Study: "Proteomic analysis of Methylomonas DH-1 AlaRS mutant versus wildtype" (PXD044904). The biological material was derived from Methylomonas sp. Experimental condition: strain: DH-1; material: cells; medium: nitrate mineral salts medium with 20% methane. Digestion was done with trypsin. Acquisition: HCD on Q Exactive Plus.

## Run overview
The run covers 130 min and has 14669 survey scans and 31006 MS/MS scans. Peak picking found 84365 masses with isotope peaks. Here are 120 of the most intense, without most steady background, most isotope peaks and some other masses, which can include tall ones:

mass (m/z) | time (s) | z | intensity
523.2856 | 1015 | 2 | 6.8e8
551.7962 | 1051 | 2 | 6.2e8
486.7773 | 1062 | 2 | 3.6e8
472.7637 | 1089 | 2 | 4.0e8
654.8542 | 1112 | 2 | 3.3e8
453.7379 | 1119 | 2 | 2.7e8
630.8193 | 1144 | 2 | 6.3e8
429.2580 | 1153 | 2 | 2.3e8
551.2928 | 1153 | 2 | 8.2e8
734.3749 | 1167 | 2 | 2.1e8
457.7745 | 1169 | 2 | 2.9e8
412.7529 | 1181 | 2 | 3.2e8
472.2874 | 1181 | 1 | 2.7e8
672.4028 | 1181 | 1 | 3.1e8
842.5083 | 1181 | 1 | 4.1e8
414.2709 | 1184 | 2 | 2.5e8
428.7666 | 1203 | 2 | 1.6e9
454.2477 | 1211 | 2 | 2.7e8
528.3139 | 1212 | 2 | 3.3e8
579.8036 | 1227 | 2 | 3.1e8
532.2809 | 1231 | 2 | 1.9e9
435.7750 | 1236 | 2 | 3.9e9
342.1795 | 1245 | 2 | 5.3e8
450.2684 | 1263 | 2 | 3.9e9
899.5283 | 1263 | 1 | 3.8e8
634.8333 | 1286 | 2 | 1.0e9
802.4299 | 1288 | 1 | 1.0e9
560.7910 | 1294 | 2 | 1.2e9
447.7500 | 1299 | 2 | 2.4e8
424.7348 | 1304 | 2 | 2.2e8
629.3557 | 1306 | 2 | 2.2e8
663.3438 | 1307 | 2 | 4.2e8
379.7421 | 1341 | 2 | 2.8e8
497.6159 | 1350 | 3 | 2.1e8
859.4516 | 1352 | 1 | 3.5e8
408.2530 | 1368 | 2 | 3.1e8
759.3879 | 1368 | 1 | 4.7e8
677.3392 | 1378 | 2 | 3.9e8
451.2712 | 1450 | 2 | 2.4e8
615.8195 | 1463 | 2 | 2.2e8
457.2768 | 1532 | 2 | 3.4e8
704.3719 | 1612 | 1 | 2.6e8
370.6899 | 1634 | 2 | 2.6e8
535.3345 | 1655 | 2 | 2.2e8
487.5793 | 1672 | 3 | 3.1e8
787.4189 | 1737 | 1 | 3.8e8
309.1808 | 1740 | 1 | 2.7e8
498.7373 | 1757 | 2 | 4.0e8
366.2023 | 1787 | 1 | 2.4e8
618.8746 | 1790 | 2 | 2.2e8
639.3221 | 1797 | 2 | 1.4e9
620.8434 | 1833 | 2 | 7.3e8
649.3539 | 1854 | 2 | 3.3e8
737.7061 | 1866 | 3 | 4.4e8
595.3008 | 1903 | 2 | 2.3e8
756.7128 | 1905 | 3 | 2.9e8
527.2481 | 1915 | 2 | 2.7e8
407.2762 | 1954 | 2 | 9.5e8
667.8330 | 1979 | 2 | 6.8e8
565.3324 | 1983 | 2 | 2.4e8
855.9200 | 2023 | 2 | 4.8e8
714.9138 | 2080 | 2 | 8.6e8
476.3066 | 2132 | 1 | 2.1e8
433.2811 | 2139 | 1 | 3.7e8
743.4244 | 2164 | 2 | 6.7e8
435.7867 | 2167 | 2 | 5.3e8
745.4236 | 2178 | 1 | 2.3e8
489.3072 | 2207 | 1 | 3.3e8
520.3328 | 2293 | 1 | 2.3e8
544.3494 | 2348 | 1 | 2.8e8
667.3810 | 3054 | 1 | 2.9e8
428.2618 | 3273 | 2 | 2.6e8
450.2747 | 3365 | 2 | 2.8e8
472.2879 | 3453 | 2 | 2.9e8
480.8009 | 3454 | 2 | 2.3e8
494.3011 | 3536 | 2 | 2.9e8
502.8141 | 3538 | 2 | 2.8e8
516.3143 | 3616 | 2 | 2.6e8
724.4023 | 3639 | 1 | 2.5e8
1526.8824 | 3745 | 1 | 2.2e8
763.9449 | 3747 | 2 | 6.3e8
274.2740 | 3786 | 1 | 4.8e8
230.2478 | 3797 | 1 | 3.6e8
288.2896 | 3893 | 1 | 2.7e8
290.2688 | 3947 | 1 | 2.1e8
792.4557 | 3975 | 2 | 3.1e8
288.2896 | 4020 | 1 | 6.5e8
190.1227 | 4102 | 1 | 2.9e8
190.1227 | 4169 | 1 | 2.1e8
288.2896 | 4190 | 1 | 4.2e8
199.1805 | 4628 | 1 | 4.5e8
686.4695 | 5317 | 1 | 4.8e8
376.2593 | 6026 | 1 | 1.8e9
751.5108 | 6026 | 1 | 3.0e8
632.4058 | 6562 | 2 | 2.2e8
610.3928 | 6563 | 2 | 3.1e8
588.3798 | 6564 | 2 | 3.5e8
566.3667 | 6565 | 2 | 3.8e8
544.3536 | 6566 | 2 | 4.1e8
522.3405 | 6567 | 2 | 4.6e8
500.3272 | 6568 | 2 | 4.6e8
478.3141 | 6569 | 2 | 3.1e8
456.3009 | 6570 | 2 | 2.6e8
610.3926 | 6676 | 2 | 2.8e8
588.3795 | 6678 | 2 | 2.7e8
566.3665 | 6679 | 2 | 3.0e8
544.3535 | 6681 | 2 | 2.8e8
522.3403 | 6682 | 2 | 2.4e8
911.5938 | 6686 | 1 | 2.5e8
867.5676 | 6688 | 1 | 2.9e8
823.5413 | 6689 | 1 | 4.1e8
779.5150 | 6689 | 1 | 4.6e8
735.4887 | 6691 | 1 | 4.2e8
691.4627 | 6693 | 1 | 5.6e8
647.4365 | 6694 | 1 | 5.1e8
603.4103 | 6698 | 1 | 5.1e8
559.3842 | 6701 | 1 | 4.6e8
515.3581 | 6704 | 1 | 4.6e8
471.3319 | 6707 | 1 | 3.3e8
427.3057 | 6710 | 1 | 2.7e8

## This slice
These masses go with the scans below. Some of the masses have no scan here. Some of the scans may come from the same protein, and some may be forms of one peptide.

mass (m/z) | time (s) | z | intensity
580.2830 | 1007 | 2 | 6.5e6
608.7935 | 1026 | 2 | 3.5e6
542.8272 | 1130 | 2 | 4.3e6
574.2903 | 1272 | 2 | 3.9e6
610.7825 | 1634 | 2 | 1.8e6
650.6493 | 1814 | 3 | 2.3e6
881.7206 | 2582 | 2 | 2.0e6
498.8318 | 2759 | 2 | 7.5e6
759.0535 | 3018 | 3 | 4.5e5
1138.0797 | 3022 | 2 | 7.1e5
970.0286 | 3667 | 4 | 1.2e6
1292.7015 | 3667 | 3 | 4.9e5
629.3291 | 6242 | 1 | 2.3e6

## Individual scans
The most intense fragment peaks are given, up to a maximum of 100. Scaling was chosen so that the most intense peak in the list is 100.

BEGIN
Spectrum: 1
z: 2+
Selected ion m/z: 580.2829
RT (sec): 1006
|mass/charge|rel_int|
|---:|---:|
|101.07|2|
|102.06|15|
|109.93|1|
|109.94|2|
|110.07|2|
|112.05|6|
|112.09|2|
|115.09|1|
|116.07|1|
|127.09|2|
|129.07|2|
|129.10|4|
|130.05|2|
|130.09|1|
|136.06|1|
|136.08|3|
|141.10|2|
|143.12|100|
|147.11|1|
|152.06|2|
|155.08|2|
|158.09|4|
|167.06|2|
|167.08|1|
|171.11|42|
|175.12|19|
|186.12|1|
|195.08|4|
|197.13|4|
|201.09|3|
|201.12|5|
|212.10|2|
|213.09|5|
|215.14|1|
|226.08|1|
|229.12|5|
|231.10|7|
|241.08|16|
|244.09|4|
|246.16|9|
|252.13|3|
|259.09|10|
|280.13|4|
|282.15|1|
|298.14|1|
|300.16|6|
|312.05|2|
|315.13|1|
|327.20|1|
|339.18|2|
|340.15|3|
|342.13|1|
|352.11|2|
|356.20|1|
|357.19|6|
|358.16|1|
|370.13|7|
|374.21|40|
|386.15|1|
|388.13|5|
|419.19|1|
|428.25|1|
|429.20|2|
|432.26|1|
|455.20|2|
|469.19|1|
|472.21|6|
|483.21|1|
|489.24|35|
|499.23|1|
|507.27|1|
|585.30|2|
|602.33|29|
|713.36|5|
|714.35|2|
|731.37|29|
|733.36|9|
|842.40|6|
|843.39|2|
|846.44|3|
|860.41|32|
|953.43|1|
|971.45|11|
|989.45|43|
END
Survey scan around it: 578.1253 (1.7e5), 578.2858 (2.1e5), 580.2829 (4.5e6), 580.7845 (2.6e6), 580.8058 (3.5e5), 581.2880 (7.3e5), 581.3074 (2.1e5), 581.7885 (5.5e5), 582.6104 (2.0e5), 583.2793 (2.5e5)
Fragment ions:
  175.12 y1 +R
  246.16 y2 +A
  374.21 y3 +Q
  489.24 y4 +D
  602.33 y5 +I
  731.37 y6 +E
  860.41 y7 +E
  989.45 y8 +E
  171.11 b2 +AV
  300.16 b3 +E
  429.20 b4 +E
  158.09 y1-NH3
  356.20 y3-H2O
  357.19 y3-NH3
  472.21 y4-NH3
  585.30 y5-NH3
  713.36 y6-H2O
  842.40 y7-H2O
  843.39 y7-NH3
  971.45 y8-H2O
  282.15 b3-H2O
  143.12 a2
  201.12 internal VE-CO
  229.12 internal VE
  231.10 internal EE-CO
  241.08 internal EE-H2O
  244.09 internal DQ
  259.09 internal EE
  315.13 internal DQA
  358.16 internal VEE
  370.13 internal EEE-H2O
  388.13 internal EEE
  101.07 imm Q
  102.06 imm E
  112.09 imm R-NH3
Call: AVEEEIDQAR, probability 99%
Source protein: Type I secretion protein TolC (A1356_16530, A0A291IFP0, Methylomonas koyamae)

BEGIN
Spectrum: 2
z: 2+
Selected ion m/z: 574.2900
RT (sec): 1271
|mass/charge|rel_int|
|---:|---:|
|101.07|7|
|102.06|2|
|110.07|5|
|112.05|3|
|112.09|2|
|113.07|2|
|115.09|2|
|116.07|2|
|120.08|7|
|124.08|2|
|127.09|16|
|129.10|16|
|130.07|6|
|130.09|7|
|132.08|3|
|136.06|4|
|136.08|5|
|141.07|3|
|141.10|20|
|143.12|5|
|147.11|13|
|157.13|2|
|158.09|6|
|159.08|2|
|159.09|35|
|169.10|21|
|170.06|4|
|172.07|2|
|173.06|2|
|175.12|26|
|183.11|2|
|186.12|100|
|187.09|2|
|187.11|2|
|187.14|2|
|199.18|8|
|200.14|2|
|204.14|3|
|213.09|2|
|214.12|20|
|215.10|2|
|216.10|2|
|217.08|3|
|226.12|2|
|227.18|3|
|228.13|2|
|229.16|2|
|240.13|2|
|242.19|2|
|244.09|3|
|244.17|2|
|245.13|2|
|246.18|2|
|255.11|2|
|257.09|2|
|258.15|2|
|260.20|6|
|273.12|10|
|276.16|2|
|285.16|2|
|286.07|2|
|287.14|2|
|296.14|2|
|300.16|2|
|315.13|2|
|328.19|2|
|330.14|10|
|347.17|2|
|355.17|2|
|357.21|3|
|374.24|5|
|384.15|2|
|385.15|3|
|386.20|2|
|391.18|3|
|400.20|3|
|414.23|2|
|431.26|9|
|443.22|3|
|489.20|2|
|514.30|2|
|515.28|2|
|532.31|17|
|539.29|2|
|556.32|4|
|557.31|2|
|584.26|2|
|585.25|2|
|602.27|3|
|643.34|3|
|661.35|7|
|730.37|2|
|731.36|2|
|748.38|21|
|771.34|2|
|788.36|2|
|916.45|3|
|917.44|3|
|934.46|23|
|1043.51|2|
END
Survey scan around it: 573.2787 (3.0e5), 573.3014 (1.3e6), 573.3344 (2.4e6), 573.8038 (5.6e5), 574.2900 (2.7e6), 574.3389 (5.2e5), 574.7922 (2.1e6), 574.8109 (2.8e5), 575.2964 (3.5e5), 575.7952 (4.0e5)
Fragment ions:
  147.11 y1 +K
  260.20 y2 +L
  374.24 y3 +N
  431.26 y4 +G
  532.31 y5 +T
  661.35 y6 +E
  748.38 y7 +S
  934.46 y8 +W
  214.12 b2 +NV
  400.20 b3 +W
  129.10 y1-H2O
  130.09 y1-NH3
  242.19 y2-H2O
  357.21 y3-NH3
  414.23 y4-NH3
  514.30 y5-H2O
  515.28 y5-NH3
  258.15 y5-NH3++
  643.34 y6-H2O
  730.37 y7-H2O
  731.36 y7-NH3
  916.45 y8-H2O
  917.44 y8-NH3
  186.12 a2
  141.07 internal TG-H2O
  159.08 internal TG
  172.07 internal GN
  200.14 internal NL-CO
  217.08 internal SE
  228.13 internal NL
  255.11 internal TGN-H2O
  273.12 internal TGN
  285.16 internal GNL
  386.20 internal TGNL
  102.06 imm E
  159.09 imm W
Call: NVWSETGNLK, probability 99%
Source protein: Type I secretion protein TolC (A1356_16530, A0A291IFP0, Methylomonas koyamae)

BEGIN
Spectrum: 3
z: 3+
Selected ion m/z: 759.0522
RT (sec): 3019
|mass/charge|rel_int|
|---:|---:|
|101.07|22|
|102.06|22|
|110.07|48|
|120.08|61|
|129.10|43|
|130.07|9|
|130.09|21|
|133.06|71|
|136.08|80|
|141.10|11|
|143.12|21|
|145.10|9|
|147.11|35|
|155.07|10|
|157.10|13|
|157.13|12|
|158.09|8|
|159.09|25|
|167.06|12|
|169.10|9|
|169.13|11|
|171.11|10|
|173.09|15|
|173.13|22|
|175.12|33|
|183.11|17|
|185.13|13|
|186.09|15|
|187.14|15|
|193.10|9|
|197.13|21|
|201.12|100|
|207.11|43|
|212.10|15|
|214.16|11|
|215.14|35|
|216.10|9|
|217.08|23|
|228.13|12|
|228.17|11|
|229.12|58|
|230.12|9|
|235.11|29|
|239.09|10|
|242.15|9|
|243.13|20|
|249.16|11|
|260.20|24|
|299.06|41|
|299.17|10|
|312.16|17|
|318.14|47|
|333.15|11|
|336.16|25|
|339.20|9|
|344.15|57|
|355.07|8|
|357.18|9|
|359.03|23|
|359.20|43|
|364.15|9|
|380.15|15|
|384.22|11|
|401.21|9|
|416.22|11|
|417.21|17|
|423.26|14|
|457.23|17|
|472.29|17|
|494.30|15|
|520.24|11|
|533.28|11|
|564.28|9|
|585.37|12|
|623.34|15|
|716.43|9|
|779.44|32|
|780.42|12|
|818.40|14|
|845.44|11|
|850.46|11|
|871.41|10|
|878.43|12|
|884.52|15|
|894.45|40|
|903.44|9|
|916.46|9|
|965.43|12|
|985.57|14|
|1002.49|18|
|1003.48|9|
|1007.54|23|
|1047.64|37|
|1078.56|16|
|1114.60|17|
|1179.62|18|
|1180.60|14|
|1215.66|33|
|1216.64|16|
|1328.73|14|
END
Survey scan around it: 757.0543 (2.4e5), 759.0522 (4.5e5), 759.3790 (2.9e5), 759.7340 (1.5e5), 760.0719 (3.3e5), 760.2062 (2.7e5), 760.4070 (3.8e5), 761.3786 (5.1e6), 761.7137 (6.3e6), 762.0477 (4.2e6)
Fragment ions:
  147.11 y1 +K
  260.20 y2 +L
  423.26 y3 +Y
  494.30 y4 +A
  623.34 y5 +E
  779.44 y7 +GV
  894.45 y8 +D
  1007.54 y9 +L
  1179.62 y11 +TA
  235.11 b2 +AY
  336.16 b3 +T
  129.10 y1-H2O
  130.09 y1-NH3
  318.14 b3-H2O
  417.21 b4-H2O
  564.28 b5-H2O
  965.43 b9-H2O
  207.11 a2
  333.15 internal FGQ
  357.18 internal ALDG
  364.15 internal EAY
  101.07 imm Q
  102.06 imm E
  120.08 imm F
  136.08 imm Y
Call: AYTVFGQSEITALDGVEAYLK, probability 98%
Source protein: Type I secretion protein TolC (A1356_16530, A0A291IFP0, Methylomonas koyamae)

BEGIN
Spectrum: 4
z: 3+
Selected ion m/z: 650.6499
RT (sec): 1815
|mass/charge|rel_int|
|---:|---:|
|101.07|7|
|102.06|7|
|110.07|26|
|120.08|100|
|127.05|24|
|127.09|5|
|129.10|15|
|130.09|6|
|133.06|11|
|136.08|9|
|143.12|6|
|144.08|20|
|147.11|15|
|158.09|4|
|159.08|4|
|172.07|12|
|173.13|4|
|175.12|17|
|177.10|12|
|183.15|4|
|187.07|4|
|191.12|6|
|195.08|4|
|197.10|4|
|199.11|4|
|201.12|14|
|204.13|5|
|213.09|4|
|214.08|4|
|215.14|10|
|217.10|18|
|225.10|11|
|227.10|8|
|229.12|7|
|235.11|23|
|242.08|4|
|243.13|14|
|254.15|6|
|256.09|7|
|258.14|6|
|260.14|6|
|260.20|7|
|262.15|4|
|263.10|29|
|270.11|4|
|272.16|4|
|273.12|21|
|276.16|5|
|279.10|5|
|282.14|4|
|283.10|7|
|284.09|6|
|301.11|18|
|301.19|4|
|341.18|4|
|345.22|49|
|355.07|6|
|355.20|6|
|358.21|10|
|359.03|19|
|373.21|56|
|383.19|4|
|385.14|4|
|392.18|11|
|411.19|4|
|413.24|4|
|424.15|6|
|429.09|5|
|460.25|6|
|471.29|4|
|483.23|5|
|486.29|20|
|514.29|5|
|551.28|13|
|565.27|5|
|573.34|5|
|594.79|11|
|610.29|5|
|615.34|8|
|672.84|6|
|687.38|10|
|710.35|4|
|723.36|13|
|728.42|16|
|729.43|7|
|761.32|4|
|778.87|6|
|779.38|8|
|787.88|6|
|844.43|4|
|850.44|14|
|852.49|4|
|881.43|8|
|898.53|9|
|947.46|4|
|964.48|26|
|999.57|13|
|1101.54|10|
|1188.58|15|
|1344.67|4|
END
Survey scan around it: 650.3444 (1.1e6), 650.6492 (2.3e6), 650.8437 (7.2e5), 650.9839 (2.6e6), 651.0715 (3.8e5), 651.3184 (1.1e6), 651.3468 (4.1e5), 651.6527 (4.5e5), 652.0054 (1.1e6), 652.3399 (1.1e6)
Fragment ions:
  175.12 y1 +R
  345.22 y3 +GI
  460.25 y4 +D
  573.34 y5 +L
  687.38 y6 +N
  850.44 y7 +Y
  964.48 y8 +N
  1101.54 y9 +H
  551.28 y9++
  1188.58 y10 +S
  594.79 y10++
  1344.67 y12 +GV
  672.84 y12++
  723.36 y13++ +T
  787.88 y14++ +E
  263.10 b2 +FD
  158.09 y1-NH3
  947.46 y8-NH3
  778.87 y14-H2O++
  779.38 y14-NH3++
  235.11 a2
  258.14 internal TGV
  102.06 imm E
  110.07 imm H
  120.08 imm F
  136.08 imm Y
Call: FDIETGVSHNYNLDGIR, probability 99%
Source protein: Type I secretion protein TolC (A1356_16530, A0A291IFP0, Methylomonas koyamae)

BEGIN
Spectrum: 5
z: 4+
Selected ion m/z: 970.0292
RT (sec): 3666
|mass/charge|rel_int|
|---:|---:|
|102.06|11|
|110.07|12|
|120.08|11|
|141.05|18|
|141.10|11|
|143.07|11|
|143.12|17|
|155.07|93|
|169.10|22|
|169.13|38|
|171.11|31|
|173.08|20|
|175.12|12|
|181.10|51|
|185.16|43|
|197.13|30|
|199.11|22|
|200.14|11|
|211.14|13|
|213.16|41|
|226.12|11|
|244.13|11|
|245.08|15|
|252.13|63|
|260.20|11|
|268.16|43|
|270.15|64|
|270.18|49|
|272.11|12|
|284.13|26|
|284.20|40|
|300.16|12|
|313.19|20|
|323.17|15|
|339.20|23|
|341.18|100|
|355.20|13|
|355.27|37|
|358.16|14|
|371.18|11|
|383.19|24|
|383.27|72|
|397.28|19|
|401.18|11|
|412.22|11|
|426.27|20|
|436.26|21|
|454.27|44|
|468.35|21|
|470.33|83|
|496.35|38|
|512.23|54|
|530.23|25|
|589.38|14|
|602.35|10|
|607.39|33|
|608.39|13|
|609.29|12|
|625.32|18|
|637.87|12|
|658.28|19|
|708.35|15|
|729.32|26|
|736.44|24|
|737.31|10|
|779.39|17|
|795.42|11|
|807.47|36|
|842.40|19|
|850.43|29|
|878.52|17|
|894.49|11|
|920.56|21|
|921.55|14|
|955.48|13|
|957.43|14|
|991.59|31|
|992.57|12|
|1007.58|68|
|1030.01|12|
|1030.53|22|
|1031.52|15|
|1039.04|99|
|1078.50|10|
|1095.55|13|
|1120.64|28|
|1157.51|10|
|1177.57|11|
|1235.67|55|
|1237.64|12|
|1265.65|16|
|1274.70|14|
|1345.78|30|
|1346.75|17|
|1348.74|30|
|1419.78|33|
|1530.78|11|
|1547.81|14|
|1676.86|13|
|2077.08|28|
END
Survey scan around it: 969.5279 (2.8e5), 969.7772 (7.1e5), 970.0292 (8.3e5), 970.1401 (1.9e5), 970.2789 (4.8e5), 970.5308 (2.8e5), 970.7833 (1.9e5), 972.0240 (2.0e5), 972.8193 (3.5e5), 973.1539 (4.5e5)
Fragment ions:
  260.20 y2 +LK
  470.33 y4 +PI
  607.39 y5 +H
  736.44 y6 +E
  807.47 y7 +A
  920.56 y8 +L
  991.59 y9 +A
  1120.64 y10 +E
  1235.67 y11 +D
  1348.74 y12 +I
  1419.78 y13 +A
  2077.08 y19
  1039.04 y19++
  1265.65 y24++
  213.16 b2 +VI
  270.18 b3 +G
  383.27 b4 +I
  496.35 b5 +L
  878.52 b9
  1007.58 b10 +E
  1345.78 b14
  355.27 y3-H2O
  1030.01 y19-H2O++
  1030.53 y19-NH3++
  185.16 a2
  468.35 a5
  226.12 internal TAA-H2O
  244.13 internal TAA
  252.13 internal APT-H2O
  268.16 internal PVA
  270.15 internal APT
  284.13 internal PDA
  284.20 internal IGI
  300.16 internal AVE
  313.19 internal QAI
  339.20 internal PVAA
  341.18 internal AAPT
  358.16 internal IDE
  383.19 internal PDAV
  397.28 internal IGIL
  401.18 internal PATM
  436.26 internal PVAAP
  454.27 internal PTAAL
  512.23 internal PDAVE
  530.23 internal PATME
  609.29 internal PDAVEP
  102.06 imm E
  110.07 imm H
Call: VIGILPDAVEPVAAPTAALPATMEQAIDEALAEHPILK via the M+2 peak, probability 99%
Source protein: Type I secretion protein TolC (A1356_16530, A0A291IFP0, Methylomonas koyamae)

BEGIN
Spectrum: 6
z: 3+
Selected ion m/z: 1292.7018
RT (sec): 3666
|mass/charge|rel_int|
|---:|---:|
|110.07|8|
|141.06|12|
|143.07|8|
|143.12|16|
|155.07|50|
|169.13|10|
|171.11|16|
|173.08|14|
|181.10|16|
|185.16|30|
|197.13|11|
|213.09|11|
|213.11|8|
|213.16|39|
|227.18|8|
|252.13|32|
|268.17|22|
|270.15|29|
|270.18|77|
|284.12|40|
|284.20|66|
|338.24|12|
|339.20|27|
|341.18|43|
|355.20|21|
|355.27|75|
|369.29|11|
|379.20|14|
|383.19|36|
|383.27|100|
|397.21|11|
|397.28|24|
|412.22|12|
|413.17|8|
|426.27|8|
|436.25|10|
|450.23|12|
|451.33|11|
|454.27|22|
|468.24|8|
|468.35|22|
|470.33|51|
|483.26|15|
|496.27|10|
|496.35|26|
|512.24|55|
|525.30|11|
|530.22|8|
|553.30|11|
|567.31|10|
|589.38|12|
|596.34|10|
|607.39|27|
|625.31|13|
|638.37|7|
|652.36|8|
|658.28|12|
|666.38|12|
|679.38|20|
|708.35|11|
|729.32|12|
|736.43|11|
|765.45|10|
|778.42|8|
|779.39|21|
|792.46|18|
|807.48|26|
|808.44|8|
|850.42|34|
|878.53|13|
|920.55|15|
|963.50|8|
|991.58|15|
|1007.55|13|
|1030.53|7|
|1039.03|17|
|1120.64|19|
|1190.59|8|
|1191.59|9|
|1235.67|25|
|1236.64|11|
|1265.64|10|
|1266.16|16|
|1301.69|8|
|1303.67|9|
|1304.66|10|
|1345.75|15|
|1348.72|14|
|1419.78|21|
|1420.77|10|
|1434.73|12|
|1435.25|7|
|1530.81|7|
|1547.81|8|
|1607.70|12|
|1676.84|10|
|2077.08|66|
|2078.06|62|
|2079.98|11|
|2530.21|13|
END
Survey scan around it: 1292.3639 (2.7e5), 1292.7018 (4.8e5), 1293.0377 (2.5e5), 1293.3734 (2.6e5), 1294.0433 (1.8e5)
Fragment ions:
  470.33 y4
  607.39 y5 +H
  736.43 y6 +E
  807.48 y7 +A
  920.55 y8 +L
  991.58 y9 +A
  1120.64 y10 +E
  1235.67 y11 +D
  1419.78 y13 +AI
  2077.08 y19
  1039.03 y19++
  213.16 b2 +VI
  270.18 b3 +G
  383.27 b4 +I
  496.35 b5 +L
  878.53 b9
  1345.75 b14
  355.27 y3-H2O
  666.38 y12-NH3++
  1530.81 y14-NH3
  1030.53 y19-NH3++
  185.16 a2
  252.13 internal APT-H2O
  268.17 internal PVA
  270.15 internal APT
  284.12 internal PDA
  284.20 internal IGI
  339.20 internal PVAA
  341.18 internal AAPT
  383.19 internal PDAV
  397.21 internal LPDA
  397.28 internal IGIL
  436.25 internal PVAAP
  454.27 internal PTAAL
  512.24 internal PDAVE
  530.22 internal PATME
  658.28 internal PATMEQ
  110.07 imm H
Call: VIGILPDAVEPVAAPTAALPATMEQAIDEALAEHPILK via the M+1 peak, probability 75% or VIGILPDAVEPVAAPTAALPATMEQ(deam)AIDEALAEHPILK, probability 15%
A deamidated peptide is hard to tell from a heavier isotope of the unmodified one.
Source protein: Type I secretion protein TolC (A1356_16530, A0A291IFP0, Methylomonas koyamae)

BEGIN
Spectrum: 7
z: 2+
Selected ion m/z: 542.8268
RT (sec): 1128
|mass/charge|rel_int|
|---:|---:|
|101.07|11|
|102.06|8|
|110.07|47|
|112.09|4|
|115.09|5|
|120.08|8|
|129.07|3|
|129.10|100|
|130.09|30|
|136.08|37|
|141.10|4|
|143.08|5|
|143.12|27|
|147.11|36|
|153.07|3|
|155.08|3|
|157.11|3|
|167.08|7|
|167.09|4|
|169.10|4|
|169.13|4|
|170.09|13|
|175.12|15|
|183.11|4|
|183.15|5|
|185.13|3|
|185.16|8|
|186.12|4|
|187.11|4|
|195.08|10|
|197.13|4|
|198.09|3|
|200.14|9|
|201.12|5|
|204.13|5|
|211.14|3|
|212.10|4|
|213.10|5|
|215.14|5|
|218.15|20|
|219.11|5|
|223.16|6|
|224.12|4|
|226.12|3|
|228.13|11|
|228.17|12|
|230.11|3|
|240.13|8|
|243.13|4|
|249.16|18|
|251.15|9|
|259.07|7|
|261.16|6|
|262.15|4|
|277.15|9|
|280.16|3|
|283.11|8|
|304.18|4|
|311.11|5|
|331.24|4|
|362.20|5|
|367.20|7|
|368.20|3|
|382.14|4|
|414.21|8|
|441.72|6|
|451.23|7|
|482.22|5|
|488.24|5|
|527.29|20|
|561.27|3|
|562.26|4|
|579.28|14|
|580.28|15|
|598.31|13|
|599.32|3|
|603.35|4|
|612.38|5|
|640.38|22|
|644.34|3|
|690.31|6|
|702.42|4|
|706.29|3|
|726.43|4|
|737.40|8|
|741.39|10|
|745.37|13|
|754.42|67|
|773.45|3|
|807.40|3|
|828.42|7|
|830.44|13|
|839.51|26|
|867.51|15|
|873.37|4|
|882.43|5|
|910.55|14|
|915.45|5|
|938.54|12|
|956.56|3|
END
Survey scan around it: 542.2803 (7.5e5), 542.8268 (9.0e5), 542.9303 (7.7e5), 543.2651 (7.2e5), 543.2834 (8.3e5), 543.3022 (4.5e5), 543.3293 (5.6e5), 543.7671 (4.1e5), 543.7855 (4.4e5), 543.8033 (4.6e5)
Fragment ions:
  147.11 y1 +K
  218.15 y2 +A
  331.24 y3 +L
  414.21 b3 +RQE
  527.29 b4 +L
  640.38 b5 +L
  754.42 b6 +N
  867.51 b7 +L
  938.54 b8 +A
  129.10 y1-H2O
  130.09 y1-NH3
  200.14 y2-H2O
  201.12 y2-NH3
  737.40 b6-NH3
  612.38 a5
  726.43 a6
  839.51 a7
  910.55 a8
  101.07 imm Q
  102.06 imm E
  112.09 imm R-NH3
Call: RQELLNLAK, probability 99%
Source protein: Type I secretion protein TolC (A1356_16530, A0A291IFP0, Methylomonas koyamae)

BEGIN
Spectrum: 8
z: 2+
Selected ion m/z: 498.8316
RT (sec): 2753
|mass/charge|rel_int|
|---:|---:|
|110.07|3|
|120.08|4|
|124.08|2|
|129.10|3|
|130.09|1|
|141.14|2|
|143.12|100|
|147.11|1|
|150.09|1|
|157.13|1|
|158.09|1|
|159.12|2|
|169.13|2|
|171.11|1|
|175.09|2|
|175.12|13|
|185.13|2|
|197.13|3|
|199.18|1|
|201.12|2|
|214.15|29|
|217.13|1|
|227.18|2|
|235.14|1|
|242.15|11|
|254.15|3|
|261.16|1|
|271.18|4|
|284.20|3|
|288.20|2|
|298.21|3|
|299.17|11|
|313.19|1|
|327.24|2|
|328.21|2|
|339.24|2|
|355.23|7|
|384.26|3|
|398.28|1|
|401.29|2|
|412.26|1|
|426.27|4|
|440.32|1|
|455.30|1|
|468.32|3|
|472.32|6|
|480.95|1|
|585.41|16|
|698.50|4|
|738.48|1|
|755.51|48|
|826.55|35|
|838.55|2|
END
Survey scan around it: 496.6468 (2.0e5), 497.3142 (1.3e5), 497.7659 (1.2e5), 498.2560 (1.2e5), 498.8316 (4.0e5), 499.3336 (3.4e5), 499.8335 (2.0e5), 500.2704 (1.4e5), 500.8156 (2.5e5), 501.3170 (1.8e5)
Fragment ions:
  175.12 y1 +R
  288.20 y2 +I
  401.29 y3 +L
  472.32 y4 +A
  585.41 y5 +L
  698.50 y6 +I
  185.13 b2 +AL
  299.17 b3 +N
  412.26 b4 +I
  158.09 y1-NH3
  384.26 y3-NH3
  455.30 y4-NH3
  157.13 a2
  271.18 a3
Call: ALNILALIR, probability 99%
Source protein: Uncharacterized protein (A1332_11960, A0A177ML54, Methylomonas methanica)

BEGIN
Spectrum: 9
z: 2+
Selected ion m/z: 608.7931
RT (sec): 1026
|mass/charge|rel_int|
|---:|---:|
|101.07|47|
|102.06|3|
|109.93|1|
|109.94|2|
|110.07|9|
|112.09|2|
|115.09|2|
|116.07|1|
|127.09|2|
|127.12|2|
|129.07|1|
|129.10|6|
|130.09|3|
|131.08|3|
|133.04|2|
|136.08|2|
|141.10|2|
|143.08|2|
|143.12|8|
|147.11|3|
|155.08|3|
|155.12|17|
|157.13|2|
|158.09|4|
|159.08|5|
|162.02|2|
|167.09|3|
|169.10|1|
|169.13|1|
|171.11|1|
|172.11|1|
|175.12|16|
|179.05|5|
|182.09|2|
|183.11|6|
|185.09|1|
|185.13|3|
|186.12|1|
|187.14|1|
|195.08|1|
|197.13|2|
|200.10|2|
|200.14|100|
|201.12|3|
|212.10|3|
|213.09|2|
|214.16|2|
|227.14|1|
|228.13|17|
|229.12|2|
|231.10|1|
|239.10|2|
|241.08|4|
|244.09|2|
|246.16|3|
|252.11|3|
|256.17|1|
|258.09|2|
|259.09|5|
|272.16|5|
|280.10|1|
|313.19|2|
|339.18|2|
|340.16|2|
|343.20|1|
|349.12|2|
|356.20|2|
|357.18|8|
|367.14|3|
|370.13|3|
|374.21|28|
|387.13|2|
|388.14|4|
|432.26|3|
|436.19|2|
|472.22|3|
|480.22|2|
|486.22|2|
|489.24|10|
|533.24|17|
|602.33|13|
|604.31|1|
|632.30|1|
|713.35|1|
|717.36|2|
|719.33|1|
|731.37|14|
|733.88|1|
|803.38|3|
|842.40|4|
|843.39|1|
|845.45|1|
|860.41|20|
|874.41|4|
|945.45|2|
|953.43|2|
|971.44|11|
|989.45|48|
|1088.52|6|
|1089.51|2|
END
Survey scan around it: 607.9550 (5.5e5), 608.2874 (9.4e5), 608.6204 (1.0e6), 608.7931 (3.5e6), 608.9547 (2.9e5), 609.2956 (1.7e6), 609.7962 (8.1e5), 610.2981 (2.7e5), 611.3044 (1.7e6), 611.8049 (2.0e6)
Compared with scan 1, the neutral mass is about 57.02 Da heavier. The peaks in common include that scan's y1, y2, y3, y4, y5, y6, y7 and y8. Moved by the same mass: that scan's b2 to 228.13, b3 to 357.18, b4 to 486.22.
Fragment ions:
  175.12 y1 +R
  246.16 y2 +A
  374.21 y3 +Q
  489.24 y4 +D
  602.33 y5 +I
  731.37 y6 +E
  860.41 y7 +E
  989.45 y8 +E
  1088.52 y9 +V
  129.07 b1 +(cam)-A
  228.13 b2 +V
  357.18 b3 +E
  486.22 b4 +E
  158.09 y1-NH3
  356.20 y3-H2O
  472.22 y4-NH3
  713.35 y6-H2O
  842.40 y7-H2O
  101.07 a1
  200.14 a2
  172.11 internal QA-CO
  200.10 internal QA
  201.12 internal VE-CO
  229.12 internal VE
  231.10 internal EE-CO
  241.08 internal EE-H2O
  244.09 internal DQ
  259.09 internal EE
  370.13 internal EEE-H2O
  388.14 internal EEE
  102.06 imm E
  112.09 imm R-NH3
Call: (cam)-AVEEEIDQAR, probability 90%
Source protein: Type I secretion protein TolC (A1356_16530, A0A291IFP0, Methylomonas koyamae)

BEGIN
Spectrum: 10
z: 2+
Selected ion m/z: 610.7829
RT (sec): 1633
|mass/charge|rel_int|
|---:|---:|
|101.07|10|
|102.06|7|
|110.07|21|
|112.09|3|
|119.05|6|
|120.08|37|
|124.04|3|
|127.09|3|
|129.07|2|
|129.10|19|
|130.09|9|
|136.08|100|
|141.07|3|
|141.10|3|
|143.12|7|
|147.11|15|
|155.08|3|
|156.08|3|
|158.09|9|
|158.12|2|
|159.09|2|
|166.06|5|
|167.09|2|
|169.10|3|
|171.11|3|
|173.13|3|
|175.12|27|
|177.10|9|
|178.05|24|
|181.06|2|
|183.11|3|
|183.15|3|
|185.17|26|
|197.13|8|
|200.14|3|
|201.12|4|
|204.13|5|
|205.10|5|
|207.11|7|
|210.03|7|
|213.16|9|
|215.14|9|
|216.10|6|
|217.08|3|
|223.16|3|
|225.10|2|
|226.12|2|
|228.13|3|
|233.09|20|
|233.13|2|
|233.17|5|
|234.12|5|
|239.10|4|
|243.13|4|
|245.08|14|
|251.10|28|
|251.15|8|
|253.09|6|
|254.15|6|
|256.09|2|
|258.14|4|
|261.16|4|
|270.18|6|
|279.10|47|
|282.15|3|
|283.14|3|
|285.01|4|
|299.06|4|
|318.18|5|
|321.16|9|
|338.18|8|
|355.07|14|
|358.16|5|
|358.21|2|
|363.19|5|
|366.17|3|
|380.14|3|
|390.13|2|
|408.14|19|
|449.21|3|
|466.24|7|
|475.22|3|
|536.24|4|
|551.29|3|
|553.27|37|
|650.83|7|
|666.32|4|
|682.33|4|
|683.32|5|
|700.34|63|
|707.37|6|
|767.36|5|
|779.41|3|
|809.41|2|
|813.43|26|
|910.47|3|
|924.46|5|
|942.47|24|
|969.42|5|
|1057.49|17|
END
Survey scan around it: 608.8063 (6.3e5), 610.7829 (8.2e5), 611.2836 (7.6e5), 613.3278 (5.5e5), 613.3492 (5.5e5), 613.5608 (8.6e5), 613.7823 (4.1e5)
Fragment ions:
  175.12 y1 +R
  338.18 y2 +Y
  466.24 y3 +Q
  553.27 y4 +S
  700.34 y5 +F
  813.43 y6 +L
  942.47 y7 +E
  1057.49 y8 +D
  279.10 b2 +YD
  408.14 b3 +E
  158.09 y1-NH3
  321.16 y2-NH3
  449.21 y3-NH3
  536.24 y4-NH3
  682.33 y5-H2O
  683.32 y5-NH3
  924.46 y7-H2O
  390.13 b3-H2O
  251.10 a2
  380.14 a3
  215.14 internal EL-CO
  216.10 internal SQ
  217.08 internal DE-CO
  233.17 internal LF-CO
  243.13 internal EL
  245.08 internal DE
  261.16 internal LF
  358.16 internal DEL
  101.07 imm Q
  102.06 imm E
  112.09 imm R-NH3
  120.08 imm F
  136.08 imm Y
Call: YDELFSQYR, probability 99%
Source protein: Type I secretion protein TolC (A1356_16530, A0A291IFP0, Methylomonas koyamae)

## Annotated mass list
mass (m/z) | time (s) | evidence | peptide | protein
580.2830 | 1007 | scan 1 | AVEEEIDQAR | Type I secretion protein TolC (A0A291IFP0)
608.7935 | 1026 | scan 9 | (cam)-AVEEEIDQAR | Type I secretion protein TolC (A0A291IFP0)
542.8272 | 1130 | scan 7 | RQELLNLAK | Type I secretion protein TolC (A0A291IFP0)
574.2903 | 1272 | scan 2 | NVWSETGNLK | Type I secretion protein TolC (A0A291IFP0)
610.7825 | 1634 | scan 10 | YDELFSQYR | Type I secretion protein TolC (A0A291IFP0)
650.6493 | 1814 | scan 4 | FDIETGVSHNYNLDGIR | Type I secretion protein TolC (A0A291IFP0)
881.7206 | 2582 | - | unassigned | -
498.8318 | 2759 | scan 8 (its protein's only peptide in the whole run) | ALNILALIR | Uncharacterized protein (A0A177ML54) (rests on one peptide)
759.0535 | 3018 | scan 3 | AYTVFGQSEITALDGVEAYLK | Type I secretion protein TolC (A0A291IFP0)
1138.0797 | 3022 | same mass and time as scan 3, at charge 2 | AYTVFGQSEITALDGVEAYLK | Type I secretion protein TolC (A0A291IFP0)
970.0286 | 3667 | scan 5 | VIGILPDAVEPVAAPTAALPATMEQAIDEALAEHPILK via the M+2 peak | Type I secretion protein TolC (A0A291IFP0)
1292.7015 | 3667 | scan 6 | VIGILPDAVEPVAAPTAALPATMEQAIDEALAEHPILK via the M+1 peak (uncertain) | Type I secretion protein TolC (A0A291IFP0)
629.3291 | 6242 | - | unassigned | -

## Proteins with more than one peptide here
- Scans 1, 2, 3, 4, 5, 6, 7, 9 and 10: 7 peptides of Type I secretion protein TolC (A1356_16530, A0A291IFP0, Methylomonas koyamae). These scans cover residues 49-58, 125-145, 149-157, 197-206, 215-252, 276-292 and 407-415 of its 442 residues.